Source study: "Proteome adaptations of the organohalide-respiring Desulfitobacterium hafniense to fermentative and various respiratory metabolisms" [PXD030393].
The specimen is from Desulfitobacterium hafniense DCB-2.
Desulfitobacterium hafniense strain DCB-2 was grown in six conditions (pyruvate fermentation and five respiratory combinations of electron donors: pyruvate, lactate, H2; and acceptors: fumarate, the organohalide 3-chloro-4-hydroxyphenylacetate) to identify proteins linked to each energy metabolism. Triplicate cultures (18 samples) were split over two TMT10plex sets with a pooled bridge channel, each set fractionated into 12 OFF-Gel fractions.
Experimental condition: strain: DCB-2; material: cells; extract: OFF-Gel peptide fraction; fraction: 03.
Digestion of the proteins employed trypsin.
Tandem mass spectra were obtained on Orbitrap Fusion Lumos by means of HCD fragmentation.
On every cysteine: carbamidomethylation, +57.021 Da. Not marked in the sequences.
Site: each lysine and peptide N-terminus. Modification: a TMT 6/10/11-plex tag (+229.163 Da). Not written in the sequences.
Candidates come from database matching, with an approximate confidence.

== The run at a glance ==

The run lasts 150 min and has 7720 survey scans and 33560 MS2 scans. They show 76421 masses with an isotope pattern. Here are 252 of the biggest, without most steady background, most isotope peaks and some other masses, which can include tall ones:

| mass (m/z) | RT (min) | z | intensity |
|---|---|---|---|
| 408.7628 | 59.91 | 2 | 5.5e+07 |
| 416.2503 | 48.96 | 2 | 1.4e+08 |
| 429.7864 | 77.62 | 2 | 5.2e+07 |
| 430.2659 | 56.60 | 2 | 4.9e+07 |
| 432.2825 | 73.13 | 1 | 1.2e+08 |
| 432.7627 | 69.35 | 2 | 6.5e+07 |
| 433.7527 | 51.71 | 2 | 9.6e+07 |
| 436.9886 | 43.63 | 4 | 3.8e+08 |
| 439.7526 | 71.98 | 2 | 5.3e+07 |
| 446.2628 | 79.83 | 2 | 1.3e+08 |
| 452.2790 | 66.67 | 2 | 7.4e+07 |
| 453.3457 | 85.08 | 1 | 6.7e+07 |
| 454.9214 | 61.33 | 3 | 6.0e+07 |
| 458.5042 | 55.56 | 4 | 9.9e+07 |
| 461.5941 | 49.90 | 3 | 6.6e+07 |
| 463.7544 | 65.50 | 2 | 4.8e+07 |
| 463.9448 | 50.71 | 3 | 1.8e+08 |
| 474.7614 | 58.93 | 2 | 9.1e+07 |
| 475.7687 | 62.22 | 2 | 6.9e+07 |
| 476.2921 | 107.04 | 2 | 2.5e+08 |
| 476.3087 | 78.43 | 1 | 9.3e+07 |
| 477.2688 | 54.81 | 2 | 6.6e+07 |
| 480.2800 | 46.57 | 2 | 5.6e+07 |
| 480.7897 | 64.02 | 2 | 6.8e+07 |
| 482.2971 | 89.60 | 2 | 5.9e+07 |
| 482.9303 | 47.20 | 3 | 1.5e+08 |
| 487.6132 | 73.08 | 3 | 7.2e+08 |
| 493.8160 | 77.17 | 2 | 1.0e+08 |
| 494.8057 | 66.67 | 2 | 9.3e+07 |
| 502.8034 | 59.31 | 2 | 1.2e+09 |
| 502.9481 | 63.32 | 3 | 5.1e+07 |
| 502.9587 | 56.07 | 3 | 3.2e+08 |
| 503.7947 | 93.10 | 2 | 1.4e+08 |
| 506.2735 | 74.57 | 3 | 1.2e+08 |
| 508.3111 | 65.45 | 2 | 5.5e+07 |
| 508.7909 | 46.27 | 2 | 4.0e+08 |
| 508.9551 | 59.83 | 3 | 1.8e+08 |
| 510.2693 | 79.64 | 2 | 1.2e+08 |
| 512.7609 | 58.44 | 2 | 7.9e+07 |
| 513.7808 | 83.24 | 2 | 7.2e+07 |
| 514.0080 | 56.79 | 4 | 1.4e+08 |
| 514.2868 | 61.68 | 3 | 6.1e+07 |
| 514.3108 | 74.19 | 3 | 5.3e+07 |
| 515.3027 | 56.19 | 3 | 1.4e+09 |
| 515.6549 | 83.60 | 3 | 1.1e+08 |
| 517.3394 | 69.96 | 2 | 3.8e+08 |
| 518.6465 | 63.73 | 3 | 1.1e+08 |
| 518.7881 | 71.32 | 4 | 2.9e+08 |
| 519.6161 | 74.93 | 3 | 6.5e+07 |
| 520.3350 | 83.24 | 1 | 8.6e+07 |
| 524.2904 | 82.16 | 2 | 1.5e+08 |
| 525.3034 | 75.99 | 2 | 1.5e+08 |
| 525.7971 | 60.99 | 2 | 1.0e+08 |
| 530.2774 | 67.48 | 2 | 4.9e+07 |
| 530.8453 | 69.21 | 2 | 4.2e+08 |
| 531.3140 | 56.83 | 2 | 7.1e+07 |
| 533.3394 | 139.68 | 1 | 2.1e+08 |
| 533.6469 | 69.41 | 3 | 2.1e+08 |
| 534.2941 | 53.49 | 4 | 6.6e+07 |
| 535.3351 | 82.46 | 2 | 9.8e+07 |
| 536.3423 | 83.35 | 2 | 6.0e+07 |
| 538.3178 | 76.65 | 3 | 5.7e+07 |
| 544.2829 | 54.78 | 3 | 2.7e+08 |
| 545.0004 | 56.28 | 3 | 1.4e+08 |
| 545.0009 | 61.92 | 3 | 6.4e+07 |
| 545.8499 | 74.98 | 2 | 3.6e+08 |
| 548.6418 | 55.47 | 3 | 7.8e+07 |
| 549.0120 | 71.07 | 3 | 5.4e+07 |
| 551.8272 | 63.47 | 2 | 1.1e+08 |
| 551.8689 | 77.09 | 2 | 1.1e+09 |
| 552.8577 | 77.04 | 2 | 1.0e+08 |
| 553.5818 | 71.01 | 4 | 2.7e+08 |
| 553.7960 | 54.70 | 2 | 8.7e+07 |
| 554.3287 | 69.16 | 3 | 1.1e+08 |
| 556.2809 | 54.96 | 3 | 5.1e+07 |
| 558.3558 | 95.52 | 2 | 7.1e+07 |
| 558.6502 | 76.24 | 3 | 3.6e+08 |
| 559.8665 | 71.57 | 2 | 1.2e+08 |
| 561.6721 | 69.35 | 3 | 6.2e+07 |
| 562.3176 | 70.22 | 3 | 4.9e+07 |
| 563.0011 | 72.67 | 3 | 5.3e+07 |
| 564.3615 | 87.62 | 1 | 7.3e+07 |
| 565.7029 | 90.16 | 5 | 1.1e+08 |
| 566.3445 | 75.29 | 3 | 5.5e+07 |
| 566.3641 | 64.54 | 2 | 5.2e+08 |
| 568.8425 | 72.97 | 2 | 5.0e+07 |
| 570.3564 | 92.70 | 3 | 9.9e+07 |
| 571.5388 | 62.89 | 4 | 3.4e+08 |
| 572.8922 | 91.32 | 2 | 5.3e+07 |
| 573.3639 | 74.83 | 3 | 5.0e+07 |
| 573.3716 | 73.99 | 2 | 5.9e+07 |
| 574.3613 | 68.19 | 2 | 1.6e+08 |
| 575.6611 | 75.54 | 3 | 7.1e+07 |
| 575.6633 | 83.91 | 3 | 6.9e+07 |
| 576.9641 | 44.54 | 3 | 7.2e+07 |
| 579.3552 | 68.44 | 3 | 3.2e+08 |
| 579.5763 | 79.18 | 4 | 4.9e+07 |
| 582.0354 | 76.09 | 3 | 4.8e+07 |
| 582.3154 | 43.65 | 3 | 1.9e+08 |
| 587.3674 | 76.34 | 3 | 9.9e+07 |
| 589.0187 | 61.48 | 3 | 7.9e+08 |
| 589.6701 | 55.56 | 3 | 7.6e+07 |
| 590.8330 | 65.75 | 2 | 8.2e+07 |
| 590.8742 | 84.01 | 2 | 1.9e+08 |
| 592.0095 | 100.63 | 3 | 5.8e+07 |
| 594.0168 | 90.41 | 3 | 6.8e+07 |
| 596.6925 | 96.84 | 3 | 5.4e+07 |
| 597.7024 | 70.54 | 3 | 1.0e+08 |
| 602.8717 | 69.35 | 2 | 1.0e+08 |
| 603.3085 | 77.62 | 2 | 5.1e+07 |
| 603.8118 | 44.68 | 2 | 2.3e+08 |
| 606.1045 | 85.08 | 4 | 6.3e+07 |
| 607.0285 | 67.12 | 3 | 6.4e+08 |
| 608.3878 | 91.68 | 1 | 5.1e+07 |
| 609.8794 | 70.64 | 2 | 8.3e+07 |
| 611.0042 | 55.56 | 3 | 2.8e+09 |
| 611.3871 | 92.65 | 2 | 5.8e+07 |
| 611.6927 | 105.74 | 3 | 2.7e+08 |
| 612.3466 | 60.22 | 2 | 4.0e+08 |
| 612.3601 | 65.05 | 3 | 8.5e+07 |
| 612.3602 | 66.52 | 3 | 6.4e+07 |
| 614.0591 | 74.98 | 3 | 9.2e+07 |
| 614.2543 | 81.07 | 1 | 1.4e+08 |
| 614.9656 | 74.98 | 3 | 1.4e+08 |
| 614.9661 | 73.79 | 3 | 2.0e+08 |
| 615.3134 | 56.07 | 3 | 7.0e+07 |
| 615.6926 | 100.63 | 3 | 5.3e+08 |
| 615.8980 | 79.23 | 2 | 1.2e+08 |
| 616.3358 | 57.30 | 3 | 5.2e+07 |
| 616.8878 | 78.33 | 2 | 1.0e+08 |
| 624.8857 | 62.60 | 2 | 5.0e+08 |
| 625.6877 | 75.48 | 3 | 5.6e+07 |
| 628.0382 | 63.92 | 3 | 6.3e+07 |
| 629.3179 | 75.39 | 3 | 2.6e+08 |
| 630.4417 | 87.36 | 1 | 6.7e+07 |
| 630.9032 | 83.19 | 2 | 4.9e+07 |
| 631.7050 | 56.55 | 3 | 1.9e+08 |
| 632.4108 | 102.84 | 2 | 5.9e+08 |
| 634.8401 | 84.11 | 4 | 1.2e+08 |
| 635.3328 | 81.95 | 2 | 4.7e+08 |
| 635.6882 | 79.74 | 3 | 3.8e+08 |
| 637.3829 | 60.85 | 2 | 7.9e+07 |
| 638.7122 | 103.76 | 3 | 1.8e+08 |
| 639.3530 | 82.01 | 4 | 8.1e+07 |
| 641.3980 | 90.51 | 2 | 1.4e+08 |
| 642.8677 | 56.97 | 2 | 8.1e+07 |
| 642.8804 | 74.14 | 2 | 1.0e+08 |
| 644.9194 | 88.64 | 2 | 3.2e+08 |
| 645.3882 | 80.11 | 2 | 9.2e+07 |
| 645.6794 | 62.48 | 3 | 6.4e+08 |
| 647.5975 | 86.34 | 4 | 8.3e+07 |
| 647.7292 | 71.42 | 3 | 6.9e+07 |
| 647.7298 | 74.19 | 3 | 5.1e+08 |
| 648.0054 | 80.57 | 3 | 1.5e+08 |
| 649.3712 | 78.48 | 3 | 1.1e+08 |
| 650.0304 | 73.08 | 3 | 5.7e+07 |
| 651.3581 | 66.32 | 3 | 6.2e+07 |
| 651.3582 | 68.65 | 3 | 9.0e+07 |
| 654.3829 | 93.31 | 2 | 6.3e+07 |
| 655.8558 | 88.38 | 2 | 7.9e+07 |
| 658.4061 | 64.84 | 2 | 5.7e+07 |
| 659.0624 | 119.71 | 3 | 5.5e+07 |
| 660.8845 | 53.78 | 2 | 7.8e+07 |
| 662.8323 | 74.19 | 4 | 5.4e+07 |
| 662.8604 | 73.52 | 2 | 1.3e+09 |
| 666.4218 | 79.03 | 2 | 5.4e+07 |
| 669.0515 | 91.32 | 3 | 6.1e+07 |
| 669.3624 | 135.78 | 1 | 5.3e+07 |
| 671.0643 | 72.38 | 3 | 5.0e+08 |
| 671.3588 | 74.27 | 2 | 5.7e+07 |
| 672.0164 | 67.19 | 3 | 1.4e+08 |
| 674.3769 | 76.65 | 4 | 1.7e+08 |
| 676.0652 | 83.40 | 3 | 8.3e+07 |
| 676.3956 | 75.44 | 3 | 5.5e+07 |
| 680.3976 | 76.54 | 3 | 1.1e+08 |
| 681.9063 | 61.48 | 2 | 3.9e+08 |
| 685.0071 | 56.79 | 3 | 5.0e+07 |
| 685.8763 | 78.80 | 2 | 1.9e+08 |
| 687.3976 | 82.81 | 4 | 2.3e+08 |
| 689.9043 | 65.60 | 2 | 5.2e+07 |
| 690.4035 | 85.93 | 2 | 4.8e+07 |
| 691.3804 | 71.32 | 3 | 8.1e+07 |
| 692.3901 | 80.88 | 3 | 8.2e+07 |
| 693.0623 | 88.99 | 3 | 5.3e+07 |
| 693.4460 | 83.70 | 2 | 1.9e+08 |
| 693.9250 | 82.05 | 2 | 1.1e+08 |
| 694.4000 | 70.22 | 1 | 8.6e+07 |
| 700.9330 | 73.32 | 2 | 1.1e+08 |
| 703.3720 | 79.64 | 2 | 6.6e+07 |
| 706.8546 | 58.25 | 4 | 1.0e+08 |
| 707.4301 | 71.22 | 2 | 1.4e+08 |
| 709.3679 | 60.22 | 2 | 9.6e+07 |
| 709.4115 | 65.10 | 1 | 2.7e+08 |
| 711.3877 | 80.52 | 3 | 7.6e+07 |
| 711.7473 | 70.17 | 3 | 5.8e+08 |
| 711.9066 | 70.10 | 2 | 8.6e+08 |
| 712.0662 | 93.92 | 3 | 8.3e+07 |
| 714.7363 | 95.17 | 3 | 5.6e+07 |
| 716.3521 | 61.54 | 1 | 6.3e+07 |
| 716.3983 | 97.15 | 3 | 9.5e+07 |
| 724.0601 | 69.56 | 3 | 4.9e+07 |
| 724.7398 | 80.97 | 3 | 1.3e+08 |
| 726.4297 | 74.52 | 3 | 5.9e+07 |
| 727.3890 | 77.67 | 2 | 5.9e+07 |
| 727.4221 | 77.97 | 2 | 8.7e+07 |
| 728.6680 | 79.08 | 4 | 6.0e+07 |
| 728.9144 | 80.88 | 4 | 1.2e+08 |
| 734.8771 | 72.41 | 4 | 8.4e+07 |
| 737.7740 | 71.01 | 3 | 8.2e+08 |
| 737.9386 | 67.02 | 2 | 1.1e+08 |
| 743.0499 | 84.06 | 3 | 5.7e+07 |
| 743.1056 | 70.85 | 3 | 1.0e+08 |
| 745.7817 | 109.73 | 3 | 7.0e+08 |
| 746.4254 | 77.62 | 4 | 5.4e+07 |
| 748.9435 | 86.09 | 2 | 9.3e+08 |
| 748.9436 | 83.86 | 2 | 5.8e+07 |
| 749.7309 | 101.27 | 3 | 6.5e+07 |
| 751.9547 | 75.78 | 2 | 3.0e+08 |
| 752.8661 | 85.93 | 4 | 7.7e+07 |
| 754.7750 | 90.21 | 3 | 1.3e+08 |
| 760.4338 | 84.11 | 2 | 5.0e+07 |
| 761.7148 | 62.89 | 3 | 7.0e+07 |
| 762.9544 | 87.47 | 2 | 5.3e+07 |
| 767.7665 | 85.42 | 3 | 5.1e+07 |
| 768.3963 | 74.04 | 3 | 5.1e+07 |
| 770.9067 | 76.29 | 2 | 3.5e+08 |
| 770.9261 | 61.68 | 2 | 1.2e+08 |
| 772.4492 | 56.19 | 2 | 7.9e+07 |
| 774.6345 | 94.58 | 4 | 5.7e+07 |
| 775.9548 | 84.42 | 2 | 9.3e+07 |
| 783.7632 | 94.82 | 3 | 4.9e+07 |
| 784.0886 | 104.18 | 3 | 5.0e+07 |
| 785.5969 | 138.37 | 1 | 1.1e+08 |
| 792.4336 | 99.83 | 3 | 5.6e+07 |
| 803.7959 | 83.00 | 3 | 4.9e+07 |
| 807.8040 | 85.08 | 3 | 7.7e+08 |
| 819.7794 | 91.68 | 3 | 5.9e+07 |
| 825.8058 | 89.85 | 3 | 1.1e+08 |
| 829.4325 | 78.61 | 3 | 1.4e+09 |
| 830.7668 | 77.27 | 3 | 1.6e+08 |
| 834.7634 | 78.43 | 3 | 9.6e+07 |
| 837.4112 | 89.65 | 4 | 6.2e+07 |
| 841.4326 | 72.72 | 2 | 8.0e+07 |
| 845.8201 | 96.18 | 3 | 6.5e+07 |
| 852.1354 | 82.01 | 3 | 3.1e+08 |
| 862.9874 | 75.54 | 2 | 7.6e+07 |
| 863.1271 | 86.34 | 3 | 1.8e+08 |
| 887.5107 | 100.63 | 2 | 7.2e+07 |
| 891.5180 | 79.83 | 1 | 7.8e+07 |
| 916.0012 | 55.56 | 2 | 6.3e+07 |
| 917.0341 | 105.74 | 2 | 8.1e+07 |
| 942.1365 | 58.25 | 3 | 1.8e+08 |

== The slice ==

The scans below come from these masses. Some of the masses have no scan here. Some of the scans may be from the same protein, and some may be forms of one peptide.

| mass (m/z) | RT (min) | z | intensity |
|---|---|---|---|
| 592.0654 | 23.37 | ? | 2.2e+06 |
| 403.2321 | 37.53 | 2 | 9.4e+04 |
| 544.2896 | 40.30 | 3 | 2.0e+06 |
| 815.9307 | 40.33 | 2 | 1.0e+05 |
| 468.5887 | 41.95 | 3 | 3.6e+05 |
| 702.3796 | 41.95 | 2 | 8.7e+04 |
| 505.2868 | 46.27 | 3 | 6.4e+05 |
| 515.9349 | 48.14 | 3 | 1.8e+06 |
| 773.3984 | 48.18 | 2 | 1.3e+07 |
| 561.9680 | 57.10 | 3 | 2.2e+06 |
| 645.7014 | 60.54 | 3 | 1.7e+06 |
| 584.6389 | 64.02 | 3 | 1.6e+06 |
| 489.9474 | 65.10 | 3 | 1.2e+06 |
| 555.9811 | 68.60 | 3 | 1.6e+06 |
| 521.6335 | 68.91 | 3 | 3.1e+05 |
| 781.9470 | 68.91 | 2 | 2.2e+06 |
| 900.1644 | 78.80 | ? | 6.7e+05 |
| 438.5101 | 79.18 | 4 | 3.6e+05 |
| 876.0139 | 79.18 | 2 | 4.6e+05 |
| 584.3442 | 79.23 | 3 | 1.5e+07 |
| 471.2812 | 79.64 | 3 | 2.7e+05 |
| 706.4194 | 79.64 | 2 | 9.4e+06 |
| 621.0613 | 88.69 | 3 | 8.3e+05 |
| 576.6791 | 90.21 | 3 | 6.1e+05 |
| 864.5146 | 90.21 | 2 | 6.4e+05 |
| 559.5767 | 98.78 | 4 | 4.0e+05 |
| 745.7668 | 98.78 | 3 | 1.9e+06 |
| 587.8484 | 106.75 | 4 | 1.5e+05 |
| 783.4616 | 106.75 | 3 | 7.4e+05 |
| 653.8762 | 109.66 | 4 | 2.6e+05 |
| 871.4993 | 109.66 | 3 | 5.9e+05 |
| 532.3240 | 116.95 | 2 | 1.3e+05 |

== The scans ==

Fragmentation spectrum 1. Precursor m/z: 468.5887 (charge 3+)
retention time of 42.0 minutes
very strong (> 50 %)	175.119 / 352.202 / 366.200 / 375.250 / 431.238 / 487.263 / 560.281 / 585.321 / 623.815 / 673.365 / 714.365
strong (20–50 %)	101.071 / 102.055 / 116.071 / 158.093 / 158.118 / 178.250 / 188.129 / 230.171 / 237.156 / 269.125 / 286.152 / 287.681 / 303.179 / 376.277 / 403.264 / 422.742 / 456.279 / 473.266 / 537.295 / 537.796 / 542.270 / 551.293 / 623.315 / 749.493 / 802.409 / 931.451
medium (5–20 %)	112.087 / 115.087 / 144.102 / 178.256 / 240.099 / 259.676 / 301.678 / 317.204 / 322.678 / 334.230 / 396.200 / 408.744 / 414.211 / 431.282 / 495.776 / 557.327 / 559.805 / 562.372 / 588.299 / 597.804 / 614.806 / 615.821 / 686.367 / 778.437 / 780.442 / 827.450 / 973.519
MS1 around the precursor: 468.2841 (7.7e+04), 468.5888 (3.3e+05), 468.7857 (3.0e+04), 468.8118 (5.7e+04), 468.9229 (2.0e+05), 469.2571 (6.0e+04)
Peak annotations:
101.071 → Imm-Q
102.055 → Imm-E
112.087 → Imm-R-NH3
158.093 → y1-NH3
175.119 → y1
230.171 → cleaved tag
237.156 → b2++
286.152 → y2-NH3
301.678 → b3++
303.179 → y2
317.204 → b1
366.200 → b4++
414.211 → y3-NH3
422.742 → b5++
431.238 → y3
456.279 → b2-NH3
487.263 → b6++
542.270 → y4-H2O
551.293 → b7++
560.281 → y4
585.321 → b3-NH3
673.365 → y5
714.365 → b4-NH3
802.409 → y6
827.450 → b5-NH3
931.451 → y7
973.519 → b6
Putative IDs: {"SREELEQQR": 0.99}
Source protein: histidine kinase (Dhaf_3592, B8FQS2)

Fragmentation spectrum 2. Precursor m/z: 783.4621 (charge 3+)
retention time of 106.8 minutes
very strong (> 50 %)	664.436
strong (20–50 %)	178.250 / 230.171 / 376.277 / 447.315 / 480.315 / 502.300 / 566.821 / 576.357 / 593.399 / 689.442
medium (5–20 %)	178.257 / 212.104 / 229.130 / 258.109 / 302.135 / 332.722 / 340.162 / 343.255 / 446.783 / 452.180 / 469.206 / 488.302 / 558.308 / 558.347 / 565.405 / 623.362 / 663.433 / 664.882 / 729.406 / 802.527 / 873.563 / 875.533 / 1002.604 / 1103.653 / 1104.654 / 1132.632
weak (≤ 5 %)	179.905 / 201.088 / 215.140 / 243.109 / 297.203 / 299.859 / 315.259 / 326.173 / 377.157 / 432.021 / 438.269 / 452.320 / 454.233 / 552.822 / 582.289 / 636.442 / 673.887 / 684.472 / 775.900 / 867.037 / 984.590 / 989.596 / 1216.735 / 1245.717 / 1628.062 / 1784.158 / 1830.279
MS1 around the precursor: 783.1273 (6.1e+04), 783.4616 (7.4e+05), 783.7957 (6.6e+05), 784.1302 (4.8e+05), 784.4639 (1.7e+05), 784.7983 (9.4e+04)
Peak annotations:
201.088 → int. EA
212.104 → int. PN
215.140 → int. LT
230.171 → cleaved tag
243.109 → int. NQ
258.109 → int. QE
297.203 → b3++
302.135 → int. TEA
315.259 → a1
332.722 → b4++
340.162 → int. PNQ
343.255 → b1
376.277 → y1
438.269 → b6++
447.315 → y2
452.320 → a2
469.206 → int. PNQE
480.315 → b2
502.300 → b7++
558.308 → b8-NH3++
558.347 → y3-H2O
565.405 → a3
566.821 → b8++
576.357 → y3
582.289 → int. PNQEL
593.399 → b3
623.362 → b9++
636.442 → a4
664.436 → b4
664.882 → b10-H2O++
673.887 → b10++
689.442 → y4
729.406 → b11-H2O++
802.527 → y5
873.563 → y6
875.533 → b6
984.590 → y7-H2O
1002.604 → y7
1103.653 → y8
1104.654 → y8 iso1
1132.632 → b8
1216.735 → y9
1245.717 → b9
Putative IDs: {"LHLAPNQELTEALLEAK": 0.99}
Source protein: Alanine dehydrogenase (Dhaf_2068, B8FRW7)

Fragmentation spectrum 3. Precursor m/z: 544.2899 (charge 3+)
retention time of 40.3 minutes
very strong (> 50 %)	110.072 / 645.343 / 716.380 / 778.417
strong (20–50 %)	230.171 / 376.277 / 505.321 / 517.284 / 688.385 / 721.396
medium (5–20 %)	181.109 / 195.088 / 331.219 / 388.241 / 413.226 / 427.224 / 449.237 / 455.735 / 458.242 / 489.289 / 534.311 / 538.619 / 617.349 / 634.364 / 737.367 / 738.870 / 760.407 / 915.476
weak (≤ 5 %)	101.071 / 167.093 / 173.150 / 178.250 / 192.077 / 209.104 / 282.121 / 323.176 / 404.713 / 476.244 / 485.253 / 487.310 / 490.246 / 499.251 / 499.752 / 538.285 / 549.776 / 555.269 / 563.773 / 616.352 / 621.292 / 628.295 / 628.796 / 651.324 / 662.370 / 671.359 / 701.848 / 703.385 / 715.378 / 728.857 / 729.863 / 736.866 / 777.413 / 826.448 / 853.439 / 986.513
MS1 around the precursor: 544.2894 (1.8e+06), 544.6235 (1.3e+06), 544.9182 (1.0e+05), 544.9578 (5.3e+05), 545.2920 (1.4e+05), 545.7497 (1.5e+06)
Peak annotations:
101.071 → Imm-Q
110.072 → Imm-H
167.093 → int. HG-CO
181.109 → int. AH-CO
195.088 → int. HG
209.104 → int. AH
230.171 → cleaved tag
282.121 → int. HGS
331.219 → b1
376.277 → y1
388.241 → b2
427.224 → b6++
449.237 → y6-H2O++
455.735 → b7++
458.242 → y6++
485.253 → y7-NH3++
487.310 → y2-H2O
489.289 → a3
490.246 → b8-H2O++
499.251 → b8++
499.752 → b8++ iso1
505.321 → y2
517.284 → b3
538.285 → parent-H2O+++
563.773 → b9++
616.352 → y3-H2O
617.349 → a4
628.295 → b10++
628.796 → b10++ iso1
634.364 → y3
645.343 → b4
688.385 → a5
703.385 → y4-H2O
716.380 → b5
721.396 → y4
760.407 → y5-H2O
778.417 → y5
853.439 → b6
915.476 → y6
986.513 → y7
Putative IDs: {"TGEQAHGSEEK": 0.99}
Source protein: Exonuclease RNase T and DNA polymerase III (Dhaf_2950, B8FYQ0)

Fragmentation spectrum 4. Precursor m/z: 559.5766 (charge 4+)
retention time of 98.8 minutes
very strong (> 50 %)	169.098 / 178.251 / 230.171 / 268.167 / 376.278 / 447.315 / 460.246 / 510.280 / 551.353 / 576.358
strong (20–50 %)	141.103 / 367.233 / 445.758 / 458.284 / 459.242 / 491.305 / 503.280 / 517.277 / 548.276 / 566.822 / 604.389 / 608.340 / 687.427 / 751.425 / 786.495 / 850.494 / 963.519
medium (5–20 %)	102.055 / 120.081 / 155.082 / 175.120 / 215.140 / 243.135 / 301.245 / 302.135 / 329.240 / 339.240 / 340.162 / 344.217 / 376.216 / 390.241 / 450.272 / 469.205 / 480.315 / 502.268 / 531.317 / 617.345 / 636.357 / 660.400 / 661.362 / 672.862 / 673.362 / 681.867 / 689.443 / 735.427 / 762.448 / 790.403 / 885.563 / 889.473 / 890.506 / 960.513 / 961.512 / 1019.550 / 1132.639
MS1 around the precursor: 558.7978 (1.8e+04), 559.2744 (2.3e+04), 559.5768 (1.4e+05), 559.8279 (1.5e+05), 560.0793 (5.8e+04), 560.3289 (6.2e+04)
Compared with scan 2, the neutral mass is about 113.09 Da lighter. Recurring here: scan 2's y1, y2, y3 and y4. Shifted by that mass, divided by the ion's charge: that scan's b2 to 367.233 (b1 here), b3 to 480.315 (b2 here), b4 to 551.353 (b3 here), b6 to 762.448 (b5 here), b7++ to 445.758 (b6++ here).
Peak annotations:
102.055 → Imm-E
230.171 → cleaved tag
302.135 → int. TEA
340.162 → int. PNQ
367.233 → b1
376.278 → y1
445.758 → b6++
447.315 → y2
469.205 → int. PNQE
480.315 → b2
510.280 → b7++
551.353 → b3
566.822 → b8++
576.358 → y3
608.340 → b9-H2O++
617.345 → b9++
672.862 → b10-H2O++
673.362 → b10-H2O++ iso1
681.867 → b10++
689.443 → y4
762.448 → b5
890.506 → b6
1019.550 → b7
1132.639 → b8
Putative IDs: {"HLAPNQELTEALLEAK": 0.99}
Source protein: Alanine dehydrogenase (Dhaf_2068, B8FRW7)

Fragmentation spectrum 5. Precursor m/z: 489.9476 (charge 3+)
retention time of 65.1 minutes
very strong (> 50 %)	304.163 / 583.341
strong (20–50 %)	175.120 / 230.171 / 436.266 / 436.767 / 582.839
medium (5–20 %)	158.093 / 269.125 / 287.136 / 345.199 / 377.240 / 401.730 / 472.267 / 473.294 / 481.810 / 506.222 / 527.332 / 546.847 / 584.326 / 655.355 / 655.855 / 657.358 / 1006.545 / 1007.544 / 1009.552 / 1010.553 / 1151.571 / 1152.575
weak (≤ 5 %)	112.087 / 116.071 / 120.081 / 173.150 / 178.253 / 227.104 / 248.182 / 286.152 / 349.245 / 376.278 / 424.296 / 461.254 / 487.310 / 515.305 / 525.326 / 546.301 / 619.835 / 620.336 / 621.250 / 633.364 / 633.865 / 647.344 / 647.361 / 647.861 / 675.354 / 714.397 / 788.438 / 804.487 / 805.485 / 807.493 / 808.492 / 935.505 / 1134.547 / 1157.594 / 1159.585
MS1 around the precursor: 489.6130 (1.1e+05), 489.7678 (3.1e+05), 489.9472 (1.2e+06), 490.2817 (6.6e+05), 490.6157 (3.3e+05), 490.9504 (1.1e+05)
Peak annotations:
112.087 → Imm-R-NH3
120.081 → Imm-F
158.093 → y1-NH3
175.120 → y1
230.171 → cleaved tag
286.152 → y2-H2O
287.136 → y2-NH3
304.163 → y2
349.245 → a1
377.240 → b1
424.296 → b3++
473.294 → b4-NH3++
481.810 → b4++
506.222 → y4
525.326 → b5++
546.301 → y7++
582.839 → b6++
583.341 → b6++ iso1
621.250 → y5
647.361 → b7++
675.354 → int. KDSD
Putative IDs: {"FIKDSDER": 0.99}
Source protein: RNA binding S1 domain protein (Dhaf_0142, B8FZC7)

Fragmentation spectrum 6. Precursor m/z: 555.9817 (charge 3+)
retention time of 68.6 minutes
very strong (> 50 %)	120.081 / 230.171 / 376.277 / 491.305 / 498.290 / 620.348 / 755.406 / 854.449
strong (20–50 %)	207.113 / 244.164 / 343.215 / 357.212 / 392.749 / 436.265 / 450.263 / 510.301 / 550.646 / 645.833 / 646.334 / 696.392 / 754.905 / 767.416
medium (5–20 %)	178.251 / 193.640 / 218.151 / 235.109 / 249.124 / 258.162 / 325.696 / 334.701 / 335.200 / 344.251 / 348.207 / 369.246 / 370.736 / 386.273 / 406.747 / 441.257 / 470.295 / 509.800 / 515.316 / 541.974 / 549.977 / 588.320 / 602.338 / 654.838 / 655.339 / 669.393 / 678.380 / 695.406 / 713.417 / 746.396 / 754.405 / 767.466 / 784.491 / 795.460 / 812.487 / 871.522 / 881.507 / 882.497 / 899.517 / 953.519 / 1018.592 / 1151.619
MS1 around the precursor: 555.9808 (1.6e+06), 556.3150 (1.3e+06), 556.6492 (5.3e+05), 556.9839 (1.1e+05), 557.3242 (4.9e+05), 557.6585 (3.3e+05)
Peak annotations:
120.081 → Imm-F
193.640 → b1++
207.113 → int. SF-CO
230.171 → cleaved tag
235.109 → int. SF
258.162 → b2++
348.207 → b4-H2O++
357.212 → b4++
376.277 → y1
386.273 → b1
406.747 → b5++
441.257 → b6-H2O++
450.263 → b6++
491.305 → y2
498.290 → b2-NH3
515.316 → b2
549.977 → parent-H2O+++
588.320 → b8++
602.338 → y3-H2O
620.348 → y3
645.833 → b9++
646.334 → b9++ iso1
695.406 → b4-H2O
696.392 → b4-NH3
713.417 → b4
767.416 → y4
784.491 → a5
795.460 → b5-NH3
812.487 → b5
854.449 → y5
871.522 → a6
881.507 → b6-H2O
882.497 → b6-NH3
899.517 → b6
953.519 → y6
1151.619 → y8
Putative IDs: {"RQ[+0.9840]PTVSFEDK": 0.99}
Source protein: RNA binding S1 domain protein (Dhaf_0142, B8FZC7)

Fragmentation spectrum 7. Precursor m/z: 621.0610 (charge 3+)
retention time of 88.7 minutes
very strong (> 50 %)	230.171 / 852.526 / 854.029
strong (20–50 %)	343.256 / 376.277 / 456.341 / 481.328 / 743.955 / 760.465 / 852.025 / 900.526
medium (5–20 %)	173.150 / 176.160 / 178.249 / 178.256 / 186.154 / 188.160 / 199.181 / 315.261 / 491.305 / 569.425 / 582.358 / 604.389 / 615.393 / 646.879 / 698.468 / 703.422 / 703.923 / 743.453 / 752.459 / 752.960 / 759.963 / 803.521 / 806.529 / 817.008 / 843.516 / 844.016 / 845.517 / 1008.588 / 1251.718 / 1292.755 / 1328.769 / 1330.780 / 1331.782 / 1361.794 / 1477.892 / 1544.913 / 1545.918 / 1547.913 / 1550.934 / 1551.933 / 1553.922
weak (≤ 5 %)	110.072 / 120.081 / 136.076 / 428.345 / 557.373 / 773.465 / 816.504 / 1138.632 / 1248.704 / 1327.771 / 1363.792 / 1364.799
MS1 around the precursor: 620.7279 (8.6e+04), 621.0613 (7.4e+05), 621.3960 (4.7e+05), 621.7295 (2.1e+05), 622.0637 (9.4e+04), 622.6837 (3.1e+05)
Peak annotations:
230.171 → cleaved tag
315.261 → a1
343.256 → b1
376.277 → y1
428.345 → a2
456.341 → b2
481.328 → y4++
491.305 → y2
569.425 → b3
582.358 → y6++
604.389 → y3
646.879 → y7++
698.468 → b4
703.422 → y8++
743.453 → b9++
743.955 → b9++ iso1
759.963 → y9++
760.465 → y9++ iso1
900.526 → b6
1292.755 → y7
Putative IDs: {"LLIESDKIDK": 0.99}
Source protein: Molybdopterin oxidoreductase (Dhaf_2348, B8FTE5)

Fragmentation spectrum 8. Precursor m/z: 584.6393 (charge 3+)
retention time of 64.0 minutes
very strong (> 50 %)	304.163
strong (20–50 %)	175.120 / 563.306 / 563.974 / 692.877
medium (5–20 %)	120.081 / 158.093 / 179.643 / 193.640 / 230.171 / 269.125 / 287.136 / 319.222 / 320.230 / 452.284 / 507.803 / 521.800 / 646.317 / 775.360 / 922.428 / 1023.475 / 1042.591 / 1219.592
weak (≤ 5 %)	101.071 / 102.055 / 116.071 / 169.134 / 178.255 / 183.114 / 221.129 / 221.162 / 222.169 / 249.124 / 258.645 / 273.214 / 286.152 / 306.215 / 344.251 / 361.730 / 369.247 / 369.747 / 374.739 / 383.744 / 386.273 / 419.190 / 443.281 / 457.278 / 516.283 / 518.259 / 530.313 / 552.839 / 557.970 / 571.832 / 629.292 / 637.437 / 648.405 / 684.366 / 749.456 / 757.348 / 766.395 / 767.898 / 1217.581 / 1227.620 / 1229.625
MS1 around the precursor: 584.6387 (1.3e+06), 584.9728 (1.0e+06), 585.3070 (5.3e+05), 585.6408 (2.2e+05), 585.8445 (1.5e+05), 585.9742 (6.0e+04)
Peak annotations:
101.071 → Imm-Q
102.055 → Imm-E
120.081 → Imm-F
158.093 → y1-NH3
175.120 → y1
193.640 → b1++
221.129 → int. TF-CO
230.171 → cleaved tag
249.124 → int. TF
258.645 → b2-NH3++
286.152 → y2-H2O
287.136 → y2-NH3
304.163 → y2
386.273 → b1
419.190 → y3
516.283 → b2-NH3
518.259 → y4
563.306 → parent-CH4SO+++
629.292 → y5-NH3
646.317 → y5
757.348 → y6-H2O
775.360 → y6
922.428 → y7
1023.475 → y8
1042.591 → b7-CH4SO
1219.592 → y10
Putative IDs: {"RM[+15.9949]PVTFEQVDER": 0.99}
Source protein: Carboxyl-terminal protease (Dhaf_4427, B8FVN0)

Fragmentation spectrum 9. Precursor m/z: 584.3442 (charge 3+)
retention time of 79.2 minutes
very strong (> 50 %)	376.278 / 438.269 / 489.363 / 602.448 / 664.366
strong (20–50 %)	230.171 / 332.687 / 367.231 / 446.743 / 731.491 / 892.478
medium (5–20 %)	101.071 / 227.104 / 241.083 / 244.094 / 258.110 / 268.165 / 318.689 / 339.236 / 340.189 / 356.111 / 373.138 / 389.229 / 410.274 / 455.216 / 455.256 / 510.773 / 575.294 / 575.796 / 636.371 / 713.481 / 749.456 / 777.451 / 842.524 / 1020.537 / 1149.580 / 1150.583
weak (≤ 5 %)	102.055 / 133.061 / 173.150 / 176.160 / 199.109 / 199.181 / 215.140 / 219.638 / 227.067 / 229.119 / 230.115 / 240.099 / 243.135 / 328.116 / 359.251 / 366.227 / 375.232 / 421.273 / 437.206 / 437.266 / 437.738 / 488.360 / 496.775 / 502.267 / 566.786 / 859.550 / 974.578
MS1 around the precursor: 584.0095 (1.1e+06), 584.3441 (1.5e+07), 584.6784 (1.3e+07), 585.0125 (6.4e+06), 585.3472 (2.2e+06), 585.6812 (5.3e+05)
Peak annotations:
101.071 → Imm-Q
102.055 → Imm-E
199.109 → int. PE-CO
215.140 → int. EL-CO
219.638 → b2++
227.104 → int. PE
229.119 → int. LD
230.115 → int. QE-CO
230.171 → cleaved tag
240.099 → int. QE-H2O
243.135 → int. EL
244.094 → int. DQ
258.110 → int. QE
268.165 → b3++
332.687 → b4++
339.236 → a1
340.189 → int. PEL
359.251 → y1-NH3
367.231 → b1
373.138 → int. DQE
376.278 → y1
389.229 → b5++
410.274 → a2
421.273 → y5-H2O++
437.738 → b6-H2O++
438.269 → b2
446.743 → b6++
455.216 → int. PELD
489.363 → y2
510.773 → b7++
566.786 → b8-NH3++
575.294 → b8++
575.796 → b8++ iso1
602.448 → y3
636.371 → a4
664.366 → b4
713.481 → y4-H2O
731.491 → y4
749.456 → a5
777.451 → b5
842.524 → y5-NH3
859.550 → y5
892.478 → b6
974.578 → y6
1020.537 → b7
1149.580 → b8
1150.583 → b8 iso1
Putative IDs: {"HAPELDQELIK": 0.99}
Source protein: NMT1/THI5 like domain protein (Dhaf_0878, B8FX55)

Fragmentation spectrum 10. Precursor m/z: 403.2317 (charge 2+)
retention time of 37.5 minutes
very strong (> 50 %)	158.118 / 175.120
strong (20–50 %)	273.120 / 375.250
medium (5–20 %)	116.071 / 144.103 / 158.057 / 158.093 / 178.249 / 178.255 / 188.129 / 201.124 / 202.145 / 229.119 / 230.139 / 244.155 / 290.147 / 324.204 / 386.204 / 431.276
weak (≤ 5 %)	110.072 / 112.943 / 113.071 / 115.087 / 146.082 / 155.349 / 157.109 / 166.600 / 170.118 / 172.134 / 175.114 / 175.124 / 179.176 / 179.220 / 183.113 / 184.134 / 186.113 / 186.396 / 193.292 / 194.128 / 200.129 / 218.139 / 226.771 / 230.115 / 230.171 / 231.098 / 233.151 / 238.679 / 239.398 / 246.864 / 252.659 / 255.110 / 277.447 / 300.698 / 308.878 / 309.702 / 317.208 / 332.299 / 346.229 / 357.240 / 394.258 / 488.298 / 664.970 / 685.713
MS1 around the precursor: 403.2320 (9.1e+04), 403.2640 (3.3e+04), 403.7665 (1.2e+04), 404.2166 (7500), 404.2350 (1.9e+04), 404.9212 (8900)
Peak annotations: no assignments
Putative IDs: unassigned

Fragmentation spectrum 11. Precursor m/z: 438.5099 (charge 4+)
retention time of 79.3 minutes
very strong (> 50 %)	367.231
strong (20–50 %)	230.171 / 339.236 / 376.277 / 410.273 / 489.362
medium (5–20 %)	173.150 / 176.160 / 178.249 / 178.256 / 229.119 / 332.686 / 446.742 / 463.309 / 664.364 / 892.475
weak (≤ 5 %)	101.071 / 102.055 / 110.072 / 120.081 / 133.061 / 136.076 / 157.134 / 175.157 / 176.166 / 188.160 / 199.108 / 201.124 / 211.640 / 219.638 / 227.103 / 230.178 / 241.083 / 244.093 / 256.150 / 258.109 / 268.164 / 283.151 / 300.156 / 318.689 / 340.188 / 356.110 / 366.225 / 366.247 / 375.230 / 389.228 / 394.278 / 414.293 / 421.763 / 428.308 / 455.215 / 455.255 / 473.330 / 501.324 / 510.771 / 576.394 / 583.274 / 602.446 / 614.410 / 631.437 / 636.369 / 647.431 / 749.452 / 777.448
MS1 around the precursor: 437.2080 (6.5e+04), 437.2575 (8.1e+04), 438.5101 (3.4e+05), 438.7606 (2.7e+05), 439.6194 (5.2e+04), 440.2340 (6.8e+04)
The same neutral mass as scan 9, in a different charge state and at about the same time. Recurring here: scan 9's b5, b5++, b6, b6++, b7++, y1, y2 and y3.
Peak annotations:
101.071 → Imm-Q
102.055 → Imm-E
110.072 → Imm-H
199.108 → int. PE-CO
201.124 → int. LD-CO
219.638 → b2++
227.103 → int. PE
229.119 → int. LD
230.171 → cleaved tag
244.093 → int. DQ
258.109 → int. QE
268.164 → b3++
332.686 → b4++
339.236 → a1
340.188 → int. PEL
366.247 → y4++
367.231 → b1
376.277 → y1
389.228 → b5++
410.273 → a2
421.763 → y5-NH3++
446.742 → b6++
455.215 → int. PELD
489.362 → y2
510.771 → b7++
583.274 → int. PELDQ
602.446 → y3
636.369 → a4
664.364 → b4
749.452 → a5
777.448 → b5
892.475 → b6
Putative IDs: {"HAPELDQELIK": 0.99}
Source protein: NMT1/THI5 like domain protein (Dhaf_0878, B8FX55)

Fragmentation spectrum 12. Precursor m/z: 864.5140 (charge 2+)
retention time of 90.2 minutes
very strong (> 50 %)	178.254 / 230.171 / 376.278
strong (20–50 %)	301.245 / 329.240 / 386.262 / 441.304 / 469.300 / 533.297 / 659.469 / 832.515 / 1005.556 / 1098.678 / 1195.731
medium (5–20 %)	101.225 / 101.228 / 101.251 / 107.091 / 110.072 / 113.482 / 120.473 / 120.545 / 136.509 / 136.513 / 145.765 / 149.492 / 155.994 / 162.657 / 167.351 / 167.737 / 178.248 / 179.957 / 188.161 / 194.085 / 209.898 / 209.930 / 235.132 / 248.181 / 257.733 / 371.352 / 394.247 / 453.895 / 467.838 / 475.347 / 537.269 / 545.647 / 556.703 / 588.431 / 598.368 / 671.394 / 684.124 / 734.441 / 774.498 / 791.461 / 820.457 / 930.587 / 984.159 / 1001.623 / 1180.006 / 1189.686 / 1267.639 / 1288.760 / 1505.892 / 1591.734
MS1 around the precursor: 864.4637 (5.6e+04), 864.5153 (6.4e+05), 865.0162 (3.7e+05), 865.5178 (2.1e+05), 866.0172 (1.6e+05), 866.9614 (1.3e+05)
Peak annotations:
230.171 → cleaved tag
301.245 → a1
329.240 → b1
376.278 → y1
386.262 → b2
469.300 → b3-CH4SO
475.347 → y2
533.297 → b3
537.269 → int. PPAGVD
588.431 → y3
598.368 → y10++
659.469 → y4
734.441 → b6-CH4SO
774.498 → y5
791.461 → b7-CH4SO
832.515 → parent-CH4SO++
930.587 → y7
1001.623 → y8
1005.556 → b9-CH4SO
1098.678 → y9
1189.686 → b11-CH4SO
1195.731 → y10
1288.760 → b12-CH4SO
Putative IDs: {"VGM[+15.9949]PPAGVDALVK": 0.99}
Source protein: Alanine dehydrogenase (Dhaf_2068, B8FRW7)

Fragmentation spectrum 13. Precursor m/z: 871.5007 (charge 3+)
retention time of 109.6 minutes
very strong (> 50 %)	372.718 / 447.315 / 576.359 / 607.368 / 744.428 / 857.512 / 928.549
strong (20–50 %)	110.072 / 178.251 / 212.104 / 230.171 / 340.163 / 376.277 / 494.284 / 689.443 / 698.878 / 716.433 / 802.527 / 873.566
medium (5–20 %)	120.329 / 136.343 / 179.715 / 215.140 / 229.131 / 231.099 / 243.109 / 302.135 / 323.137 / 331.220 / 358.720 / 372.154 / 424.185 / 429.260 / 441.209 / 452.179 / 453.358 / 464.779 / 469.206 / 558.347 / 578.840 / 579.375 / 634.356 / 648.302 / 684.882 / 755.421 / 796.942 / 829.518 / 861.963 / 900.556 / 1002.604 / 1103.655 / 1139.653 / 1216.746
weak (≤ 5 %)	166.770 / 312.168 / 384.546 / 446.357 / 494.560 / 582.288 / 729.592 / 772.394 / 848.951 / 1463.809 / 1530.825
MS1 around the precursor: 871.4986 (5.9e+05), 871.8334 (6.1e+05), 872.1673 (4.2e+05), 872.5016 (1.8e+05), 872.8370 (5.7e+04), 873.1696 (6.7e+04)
Compared with scan 2, this peptide measures about 264.12 Da heavier. Recurring here: that scan's y2, y3, y4, y5, y6, y7, y8 and y9. Shifted by that mass, divided by the ion's charge: scan 2's b1 to 607.368 (b3 here), b2 to 744.428 (b4 here), b3 to 857.512 (b5 here), b3++ to 429.260 (b5++ here), b4 to 928.549 (b6 here).
Peak annotations:
110.072 → Imm-H
212.104 → int. PN
215.140 → int. LT
230.171 → cleaved tag
231.099 → int. TE
243.109 → int. NQ
302.135 → int. TEA
331.220 → b1
340.163 → int. PNQ
372.154 → int. NQE
372.718 → b4++
376.277 → y1
429.260 → b5++
447.315 → y2
464.779 → b6++
469.206 → int. PNQE
494.284 → b2
558.347 → y3-H2O
576.359 → y3
579.375 → a3
582.288 → int. PNQEL
607.368 → b3
634.356 → b9++
689.443 → y4
698.878 → b10++
716.433 → a4
744.428 → b4
755.421 → b11++
796.942 → b12-H2O++
802.527 → y5
829.518 → a5
857.512 → b5
873.566 → y6
900.556 → a6
928.549 → b6
1002.604 → y7
1103.655 → y8
1139.653 → b8
1216.746 → y9
Putative IDs: {"TYLHLAPNQELTEALLEAK": 0.99}
Source protein: Alanine dehydrogenase (Dhaf_2068, B8FRW7)

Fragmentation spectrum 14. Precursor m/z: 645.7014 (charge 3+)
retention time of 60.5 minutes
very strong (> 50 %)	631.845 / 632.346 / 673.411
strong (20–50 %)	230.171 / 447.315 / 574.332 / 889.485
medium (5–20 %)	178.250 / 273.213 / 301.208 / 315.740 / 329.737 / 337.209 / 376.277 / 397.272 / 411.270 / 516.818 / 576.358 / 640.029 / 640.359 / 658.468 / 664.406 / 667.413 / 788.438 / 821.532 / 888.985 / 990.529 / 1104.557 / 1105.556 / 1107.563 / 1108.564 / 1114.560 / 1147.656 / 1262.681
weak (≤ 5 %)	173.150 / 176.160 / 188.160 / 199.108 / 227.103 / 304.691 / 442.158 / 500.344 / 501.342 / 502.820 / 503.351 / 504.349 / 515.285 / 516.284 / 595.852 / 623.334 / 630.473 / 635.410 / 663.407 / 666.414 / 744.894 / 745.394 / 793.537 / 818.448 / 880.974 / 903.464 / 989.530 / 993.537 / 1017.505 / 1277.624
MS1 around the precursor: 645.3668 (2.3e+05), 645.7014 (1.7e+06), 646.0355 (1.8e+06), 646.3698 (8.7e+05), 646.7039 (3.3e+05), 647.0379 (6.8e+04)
Peak annotations:
199.108 → int. PE-CO
227.103 → int. PE
230.171 → cleaved tag
273.213 → a1
301.208 → b1
329.737 → b2++
337.209 → y4++
376.277 → y1
411.270 → b3++
442.158 → int. PNDD
447.315 → y2
516.818 → b5++
574.332 → b6++
576.358 → y3
623.334 → b7-NH3++
630.473 → a2
631.845 → b7++
632.346 → b7++ iso1
640.029 → parent-NH3+++
640.359 → parent-NH3+++ iso1
658.468 → b2
673.411 → y4
744.894 → b9++
745.394 → b9++ iso1
788.438 → y5
793.537 → a3
821.532 → b3
903.464 → y6
1017.505 → y7
1114.560 → y8
1147.656 → b6
1262.681 → b7
1277.624 → y9
Putative IDs: {"AKYPNDDPEAK": 0.99}
Source protein: Type I restriction enzyme endonuclease subunit (Dhaf_3955, B8FSI0)

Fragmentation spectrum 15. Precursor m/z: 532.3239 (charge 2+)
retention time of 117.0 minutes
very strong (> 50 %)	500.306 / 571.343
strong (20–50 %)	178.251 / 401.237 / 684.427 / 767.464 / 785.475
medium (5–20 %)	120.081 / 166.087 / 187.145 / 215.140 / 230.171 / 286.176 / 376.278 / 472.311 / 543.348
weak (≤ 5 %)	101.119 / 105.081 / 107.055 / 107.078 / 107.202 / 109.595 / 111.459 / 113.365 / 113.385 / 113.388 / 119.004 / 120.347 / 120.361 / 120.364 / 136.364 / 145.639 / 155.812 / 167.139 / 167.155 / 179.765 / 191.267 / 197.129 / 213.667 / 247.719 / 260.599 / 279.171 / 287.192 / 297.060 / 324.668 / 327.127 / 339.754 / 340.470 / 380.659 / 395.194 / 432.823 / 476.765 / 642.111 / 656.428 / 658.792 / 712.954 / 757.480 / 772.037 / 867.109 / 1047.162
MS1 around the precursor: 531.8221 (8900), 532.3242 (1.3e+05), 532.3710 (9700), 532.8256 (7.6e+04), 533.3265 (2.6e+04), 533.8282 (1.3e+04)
Peak annotations:
120.081 → Imm-F
166.087 → y1
187.145 → int. LT-CO
197.129 → int. LT-H2O
215.140 → int. LT
230.171 → cleaved tag
279.171 → y2
286.176 → int. ALT
287.192 → b1
401.237 → b2
472.311 → a3
500.306 → b3
543.348 → a4
571.343 → b4
656.428 → a5
684.427 → b5
757.480 → a6
767.464 → b6-H2O
785.475 → b6
Putative IDs: {"GNVALTLF": 0.99}
Source protein: Type I restriction enzyme endonuclease subunit (Dhaf_3955, B8FSI0)

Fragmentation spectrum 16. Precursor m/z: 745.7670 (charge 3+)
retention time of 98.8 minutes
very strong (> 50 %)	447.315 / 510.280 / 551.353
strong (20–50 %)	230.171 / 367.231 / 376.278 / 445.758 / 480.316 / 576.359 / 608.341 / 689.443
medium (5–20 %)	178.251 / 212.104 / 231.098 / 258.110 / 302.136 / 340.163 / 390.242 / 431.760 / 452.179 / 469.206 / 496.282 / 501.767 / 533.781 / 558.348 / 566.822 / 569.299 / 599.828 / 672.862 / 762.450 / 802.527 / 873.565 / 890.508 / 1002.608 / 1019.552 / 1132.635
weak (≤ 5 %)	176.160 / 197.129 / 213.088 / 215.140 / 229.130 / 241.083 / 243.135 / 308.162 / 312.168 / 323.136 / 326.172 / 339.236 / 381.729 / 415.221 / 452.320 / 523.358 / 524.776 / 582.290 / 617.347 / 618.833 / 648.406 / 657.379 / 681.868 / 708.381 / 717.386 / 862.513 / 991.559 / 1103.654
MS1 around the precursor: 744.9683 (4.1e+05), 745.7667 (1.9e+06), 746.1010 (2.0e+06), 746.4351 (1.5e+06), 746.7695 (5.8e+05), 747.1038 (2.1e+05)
The same neutral mass as scan 4, at another charge and at about the same time. Shared peaks include that scan's b8, b8++, b9++, b10++, y1, y2, y3 and y4.
Peak annotations:
197.129 → int. LT-H2O
212.104 → int. PN
213.088 → int. TE-H2O
215.140 → int. LT
230.171 → cleaved tag
231.098 → int. TE
243.135 → int. EL
258.110 → int. QE
302.136 → int. TEA
339.236 → a1
340.163 → int. PNQ
367.231 → b1
376.278 → y1
381.729 → b5++
415.221 → int. LTEA
445.758 → b6++
447.315 → y2
452.320 → a2
469.206 → int. PNQE
480.316 → b2
501.767 → b7-NH3++
510.280 → b7++
523.358 → a3
551.353 → b3
558.348 → y3-H2O
566.822 → b8++
576.359 → y3
582.290 → int. PNQEL
608.341 → b9-H2O++
617.347 → b9++
648.406 → b4
672.862 → b10-H2O++
681.868 → b10++
689.443 → y4
708.381 → b11-H2O++
717.386 → b11++
762.450 → b5
802.527 → y5
862.513 → a6
873.565 → y6
890.508 → b6
991.559 → a7
1002.608 → y7
1019.552 → b7
1103.654 → y8
1132.635 → b8
Putative IDs: {"HLAPNQELTEALLEAK": 0.99}
Source protein: Alanine dehydrogenase (Dhaf_2068, B8FRW7)

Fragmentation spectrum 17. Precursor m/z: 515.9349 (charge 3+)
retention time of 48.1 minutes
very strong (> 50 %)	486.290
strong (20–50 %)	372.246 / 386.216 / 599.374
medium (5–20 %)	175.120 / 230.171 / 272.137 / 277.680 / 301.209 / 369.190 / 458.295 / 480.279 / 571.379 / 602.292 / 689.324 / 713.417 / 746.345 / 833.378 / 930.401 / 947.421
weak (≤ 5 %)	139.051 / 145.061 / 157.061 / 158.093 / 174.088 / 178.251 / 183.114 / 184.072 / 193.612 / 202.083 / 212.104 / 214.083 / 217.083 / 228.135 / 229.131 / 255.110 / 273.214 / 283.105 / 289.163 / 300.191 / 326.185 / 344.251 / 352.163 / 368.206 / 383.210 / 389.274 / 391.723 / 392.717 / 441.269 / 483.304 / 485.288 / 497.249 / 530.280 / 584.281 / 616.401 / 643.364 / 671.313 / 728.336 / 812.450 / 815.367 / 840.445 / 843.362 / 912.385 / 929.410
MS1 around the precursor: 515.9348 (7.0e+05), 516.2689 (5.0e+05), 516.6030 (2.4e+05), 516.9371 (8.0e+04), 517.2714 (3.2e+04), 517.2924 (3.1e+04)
Peak annotations:
145.061 → int. SG
158.093 → y1-NH3
174.088 → int. NS-CO
175.120 → y1
184.072 → int. NS-H2O
193.612 → y3++
202.083 → int. NS
212.104 → int. PN
217.083 → int. SE
228.135 → int. NI
230.171 → cleaved tag
272.137 → y2-NH3
273.214 → a1
289.163 → y2
301.209 → b1
344.251 → a2
368.206 → y3-H2O
369.190 → y3-NH3
372.246 → b2
386.216 → y3
458.295 → a3
486.290 → b3
497.249 → y4-H2O
571.379 → a4
584.281 → y5-H2O
599.374 → b4
602.292 → y5
671.313 → y6-H2O
689.324 → y6
713.417 → b5
728.336 → y7-H2O
746.345 → y7
815.367 → y8-H2O
833.378 → y8
840.445 → b7-NH3
929.410 → y9-H2O
930.401 → y9-NH3
947.421 → y9
Putative IDs: {"AANINSGSSEPNR": 0.99}
Source protein: Large ribosomal subunit protein uL11 (rplK, B8G1V0)

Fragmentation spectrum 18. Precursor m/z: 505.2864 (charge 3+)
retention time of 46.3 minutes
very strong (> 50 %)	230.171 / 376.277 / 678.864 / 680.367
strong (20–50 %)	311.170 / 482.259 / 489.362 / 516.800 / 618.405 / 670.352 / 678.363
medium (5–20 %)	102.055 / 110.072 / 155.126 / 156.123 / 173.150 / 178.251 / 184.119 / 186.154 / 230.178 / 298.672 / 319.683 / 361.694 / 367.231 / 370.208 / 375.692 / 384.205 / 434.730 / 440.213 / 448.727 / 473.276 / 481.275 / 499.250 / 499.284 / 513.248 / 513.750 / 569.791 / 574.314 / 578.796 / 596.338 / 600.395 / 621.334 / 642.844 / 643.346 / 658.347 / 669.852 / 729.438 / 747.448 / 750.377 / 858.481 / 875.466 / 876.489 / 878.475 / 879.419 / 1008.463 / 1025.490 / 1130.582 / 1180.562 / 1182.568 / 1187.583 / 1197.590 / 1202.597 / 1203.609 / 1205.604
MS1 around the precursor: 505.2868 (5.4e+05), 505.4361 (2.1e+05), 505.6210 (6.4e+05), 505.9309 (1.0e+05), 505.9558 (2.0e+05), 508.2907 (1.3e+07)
Peak annotations:
102.055 → Imm-E
110.072 → Imm-H
184.119 → b1++
230.171 → cleaved tag
311.170 → b3-NH3++
319.683 → b3++
367.231 → b1
375.692 → b4-NH3++
376.277 → y1
384.205 → b4++
440.213 → b5-NH3++
448.727 → b5++
482.259 → b2
489.362 → y2
499.284 → parent-H2O+++
513.248 → b6++
513.750 → b6++ iso1
516.800 → y6++
569.791 → b7++
574.314 → y7++
600.395 → y3-H2O
618.405 → y3
621.334 → b3-NH3
729.438 → y4-H2O
747.448 → y4
750.377 → b4-NH3
858.481 → y5-H2O
876.489 → y5
879.419 → b5-NH3
1008.463 → b6-NH3
1025.490 → b6
Putative IDs: {"HDREEQ[+0.9840]LK": 0.99}
Source protein: Outer membrane efflux protein (Dhaf_4479, B8FWI2)

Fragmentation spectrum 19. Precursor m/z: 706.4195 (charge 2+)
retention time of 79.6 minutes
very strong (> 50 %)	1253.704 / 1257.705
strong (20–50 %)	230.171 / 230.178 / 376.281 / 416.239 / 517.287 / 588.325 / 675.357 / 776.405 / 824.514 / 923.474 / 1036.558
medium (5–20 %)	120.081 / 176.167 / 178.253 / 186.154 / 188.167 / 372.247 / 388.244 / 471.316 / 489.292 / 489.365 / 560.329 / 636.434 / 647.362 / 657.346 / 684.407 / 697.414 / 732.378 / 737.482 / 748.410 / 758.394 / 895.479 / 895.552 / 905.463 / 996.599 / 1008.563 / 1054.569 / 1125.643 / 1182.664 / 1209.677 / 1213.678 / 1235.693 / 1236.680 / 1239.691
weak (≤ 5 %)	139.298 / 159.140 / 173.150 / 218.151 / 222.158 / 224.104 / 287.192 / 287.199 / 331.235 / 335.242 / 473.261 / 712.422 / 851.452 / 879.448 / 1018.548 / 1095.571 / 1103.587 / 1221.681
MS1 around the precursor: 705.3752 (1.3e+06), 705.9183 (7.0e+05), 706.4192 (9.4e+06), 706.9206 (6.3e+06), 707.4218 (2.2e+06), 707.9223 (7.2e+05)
Peak annotations:
120.081 → Imm-F
230.171 → cleaved tag
287.192 → b1
376.281 → y1
388.244 → a2
416.239 → b2
489.292 → a3
489.365 → y2
517.287 → b3
560.329 → a4
588.325 → b4
636.434 → y3
647.362 → a5
657.346 → b5-H2O
675.357 → b5
697.414 → parent-H2O++
737.482 → y4
748.410 → a6
758.394 → b6-H2O
776.405 → b6
824.514 → y5
895.479 → a7
895.552 → y6
905.463 → b7-H2O
923.474 → b7
996.599 → y7
1008.563 → a8
1018.548 → b8-H2O
1036.558 → b8
1125.643 → y8
Putative IDs: {"GETASTFLK": 0.99}
Source protein: 3-chloro-4-hydroxyphenylacetate reductive dehalogenase (cprA, P81594)

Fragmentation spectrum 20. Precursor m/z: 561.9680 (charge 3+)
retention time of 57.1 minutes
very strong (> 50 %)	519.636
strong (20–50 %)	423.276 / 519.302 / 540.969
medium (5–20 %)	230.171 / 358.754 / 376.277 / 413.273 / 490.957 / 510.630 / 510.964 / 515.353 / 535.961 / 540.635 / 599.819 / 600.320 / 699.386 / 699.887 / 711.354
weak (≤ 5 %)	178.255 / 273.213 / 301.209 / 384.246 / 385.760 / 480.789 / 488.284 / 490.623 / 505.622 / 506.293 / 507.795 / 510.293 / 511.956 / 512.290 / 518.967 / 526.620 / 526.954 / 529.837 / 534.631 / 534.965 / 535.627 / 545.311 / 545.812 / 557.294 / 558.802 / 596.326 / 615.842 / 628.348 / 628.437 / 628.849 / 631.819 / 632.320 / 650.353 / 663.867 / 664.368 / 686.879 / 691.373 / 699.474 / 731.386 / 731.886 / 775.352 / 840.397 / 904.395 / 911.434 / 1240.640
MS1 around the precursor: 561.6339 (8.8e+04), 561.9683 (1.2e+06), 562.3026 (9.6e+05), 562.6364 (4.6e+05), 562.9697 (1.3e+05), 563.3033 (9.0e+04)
Peak annotations:
230.171 → cleaved tag
273.213 → a1
301.209 → b1
358.754 → y4++
376.277 → y1
384.246 → b2-CH4SO
423.276 → y5++
480.789 → y6++
515.353 → y2-NH3
540.635 → parent-CH4SO+++
545.311 → y7++
545.812 → y7++ iso1
628.437 → y3-NH3
699.474 → y4-NH3
775.352 → b5-CH4SO
904.395 → b6-CH4SO
Putative IDs: {"AM[+15.9949]M[+15.9949]EDEALRK": 0.90}
Source protein: Alanine dehydrogenase (Dhaf_2068, B8FRW7)

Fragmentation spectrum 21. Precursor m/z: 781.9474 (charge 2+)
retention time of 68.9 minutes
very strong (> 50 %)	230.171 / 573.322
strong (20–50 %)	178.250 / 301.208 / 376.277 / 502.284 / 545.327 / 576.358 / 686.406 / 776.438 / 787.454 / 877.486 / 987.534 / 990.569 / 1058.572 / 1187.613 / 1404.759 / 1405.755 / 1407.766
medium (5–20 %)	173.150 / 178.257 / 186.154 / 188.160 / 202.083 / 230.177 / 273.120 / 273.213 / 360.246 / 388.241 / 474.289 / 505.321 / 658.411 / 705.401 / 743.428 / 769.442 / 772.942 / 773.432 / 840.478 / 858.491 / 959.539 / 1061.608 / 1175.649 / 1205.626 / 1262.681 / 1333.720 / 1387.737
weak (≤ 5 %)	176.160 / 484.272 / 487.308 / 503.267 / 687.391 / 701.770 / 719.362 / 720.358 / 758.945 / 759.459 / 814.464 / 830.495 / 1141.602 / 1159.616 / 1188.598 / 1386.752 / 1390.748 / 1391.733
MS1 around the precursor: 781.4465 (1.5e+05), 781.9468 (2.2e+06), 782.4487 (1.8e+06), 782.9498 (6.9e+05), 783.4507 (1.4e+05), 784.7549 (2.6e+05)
Peak annotations:
202.083 → int. SN
230.171 → cleaved tag
273.120 → int. SNA
273.213 → a1
301.208 → b1
360.246 → a2
376.277 → y1
388.241 → b2
474.289 → a3
484.272 → b3-H2O
487.308 → y2-H2O
502.284 → b3
505.321 → y2
545.327 → a4
573.322 → b4
576.358 → y3
658.411 → a5
686.406 → b5
687.391 → y4-H2O
705.401 → y4
759.459 → a6
769.442 → b6-H2O
772.942 → parent-H2O++
773.432 → parent-NH3++
776.438 → y5
787.454 → b6
830.495 → a7
840.478 → b7-H2O
858.491 → b7
877.486 → y6
959.539 → a8
987.534 → b8
990.569 → y7
1058.572 → b9
1061.608 → y8
1159.616 → a10
1175.649 → y9
1187.613 → b10
1262.681 → y10
Putative IDs: {"ASNALTAEAEK": 0.99}
Source protein: Methyl-accepting chemotaxis sensory transducer (Dhaf_4543, B8FWP6)

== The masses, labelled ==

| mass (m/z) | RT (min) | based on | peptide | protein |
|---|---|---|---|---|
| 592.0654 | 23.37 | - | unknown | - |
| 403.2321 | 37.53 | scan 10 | unknown | - |
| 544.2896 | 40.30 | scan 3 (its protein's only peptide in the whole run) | TGEQAHGSEEK | Exonuclease RNase T and DNA polymerase III (B8FYQ0) (rests on one peptide) |
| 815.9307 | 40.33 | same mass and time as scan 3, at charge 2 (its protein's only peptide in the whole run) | TGEQAHGSEEK | Exonuclease RNase T and DNA polymerase III (B8FYQ0) (rests on one peptide) |
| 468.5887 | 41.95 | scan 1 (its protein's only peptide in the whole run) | SREELEQQR | histidine kinase (B8FQS2) (rests on one peptide) |
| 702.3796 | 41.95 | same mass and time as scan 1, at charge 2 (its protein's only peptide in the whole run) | SREELEQQR | histidine kinase (B8FQS2) (rests on one peptide) |
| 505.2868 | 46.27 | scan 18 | HDREEQ[+0.9840]LK | Outer membrane efflux protein (B8FWI2) |
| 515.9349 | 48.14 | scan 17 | AANINSGSSEPNR | rplK |
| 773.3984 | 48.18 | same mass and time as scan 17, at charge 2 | AANINSGSSEPNR | rplK |
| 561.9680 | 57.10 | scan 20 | AM[+15.9949]M[+15.9949]EDEALRK | Alanine dehydrogenase (B8FRW7) |
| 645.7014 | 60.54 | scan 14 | AKYPNDDPEAK | Type I restriction enzyme endonuclease subunit (B8FSI0) |
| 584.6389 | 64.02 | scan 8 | RM[+15.9949]PVTFEQVDER | Carboxyl-terminal protease (B8FVN0) |
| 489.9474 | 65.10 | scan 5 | FIKDSDER | RNA binding S1 domain protein (B8FZC7) |
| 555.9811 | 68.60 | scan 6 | RQ[+0.9840]PTVSFEDK | RNA binding S1 domain protein (B8FZC7) |
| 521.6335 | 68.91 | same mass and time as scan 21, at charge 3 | ASNALTAEAEK | Methyl-accepting chemotaxis sensory transducer (B8FWP6) |
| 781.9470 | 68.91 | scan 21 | ASNALTAEAEK | Methyl-accepting chemotaxis sensory transducer (B8FWP6) |
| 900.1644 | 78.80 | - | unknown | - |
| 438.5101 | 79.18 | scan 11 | HAPELDQELIK | NMT1/THI5 like domain protein (B8FX55) |
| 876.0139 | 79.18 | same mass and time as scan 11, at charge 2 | HAPELDQELIK | NMT1/THI5 like domain protein (B8FX55) |
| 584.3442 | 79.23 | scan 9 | HAPELDQELIK | NMT1/THI5 like domain protein (B8FX55) |
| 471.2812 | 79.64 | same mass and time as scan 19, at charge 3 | GETASTFLK | cprA |
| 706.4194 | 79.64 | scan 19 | GETASTFLK | cprA |
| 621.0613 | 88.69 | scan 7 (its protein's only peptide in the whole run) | LLIESDKIDK | Molybdopterin oxidoreductase (B8FTE5) (rests on one peptide) |
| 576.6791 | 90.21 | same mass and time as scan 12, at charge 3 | VGM[+15.9949]PPAGVDALVK | Alanine dehydrogenase (B8FRW7) |
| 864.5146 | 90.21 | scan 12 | VGM[+15.9949]PPAGVDALVK | Alanine dehydrogenase (B8FRW7) |
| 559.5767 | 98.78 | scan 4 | HLAPNQELTEALLEAK | Alanine dehydrogenase (B8FRW7) |
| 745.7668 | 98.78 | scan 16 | HLAPNQELTEALLEAK | Alanine dehydrogenase (B8FRW7) |
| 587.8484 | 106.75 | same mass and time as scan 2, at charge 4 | LHLAPNQELTEALLEAK | Alanine dehydrogenase (B8FRW7) |
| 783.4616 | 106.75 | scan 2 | LHLAPNQELTEALLEAK | Alanine dehydrogenase (B8FRW7) |
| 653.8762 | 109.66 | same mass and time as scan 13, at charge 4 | TYLHLAPNQELTEALLEAK | Alanine dehydrogenase (B8FRW7) |
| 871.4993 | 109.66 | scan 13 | TYLHLAPNQELTEALLEAK | Alanine dehydrogenase (B8FRW7) |
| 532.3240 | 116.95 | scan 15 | GNVALTLF | Type I restriction enzyme endonuclease subunit (B8FSI0) |

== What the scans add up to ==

- Scans 2, 4, 12, 13, 16 and 20: 5 peptides of Alanine dehydrogenase (Dhaf_2068, B8FRW7). These scans cover residues 16-28, 93-111 and 333-342 of its 371 residues.
- Scans 5 and 6: 2 peptides of RNA binding S1 domain protein (Dhaf_0142, B8FZC7). These scans cover residues 88-97 and 101-108 of its 128 residues.
- Scans 14 and 15: 2 peptides of Type I restriction enzyme endonuclease subunit (Dhaf_3955, B8FSI0). These scans cover residues 100-107 and 508-518 of its 1042 residues.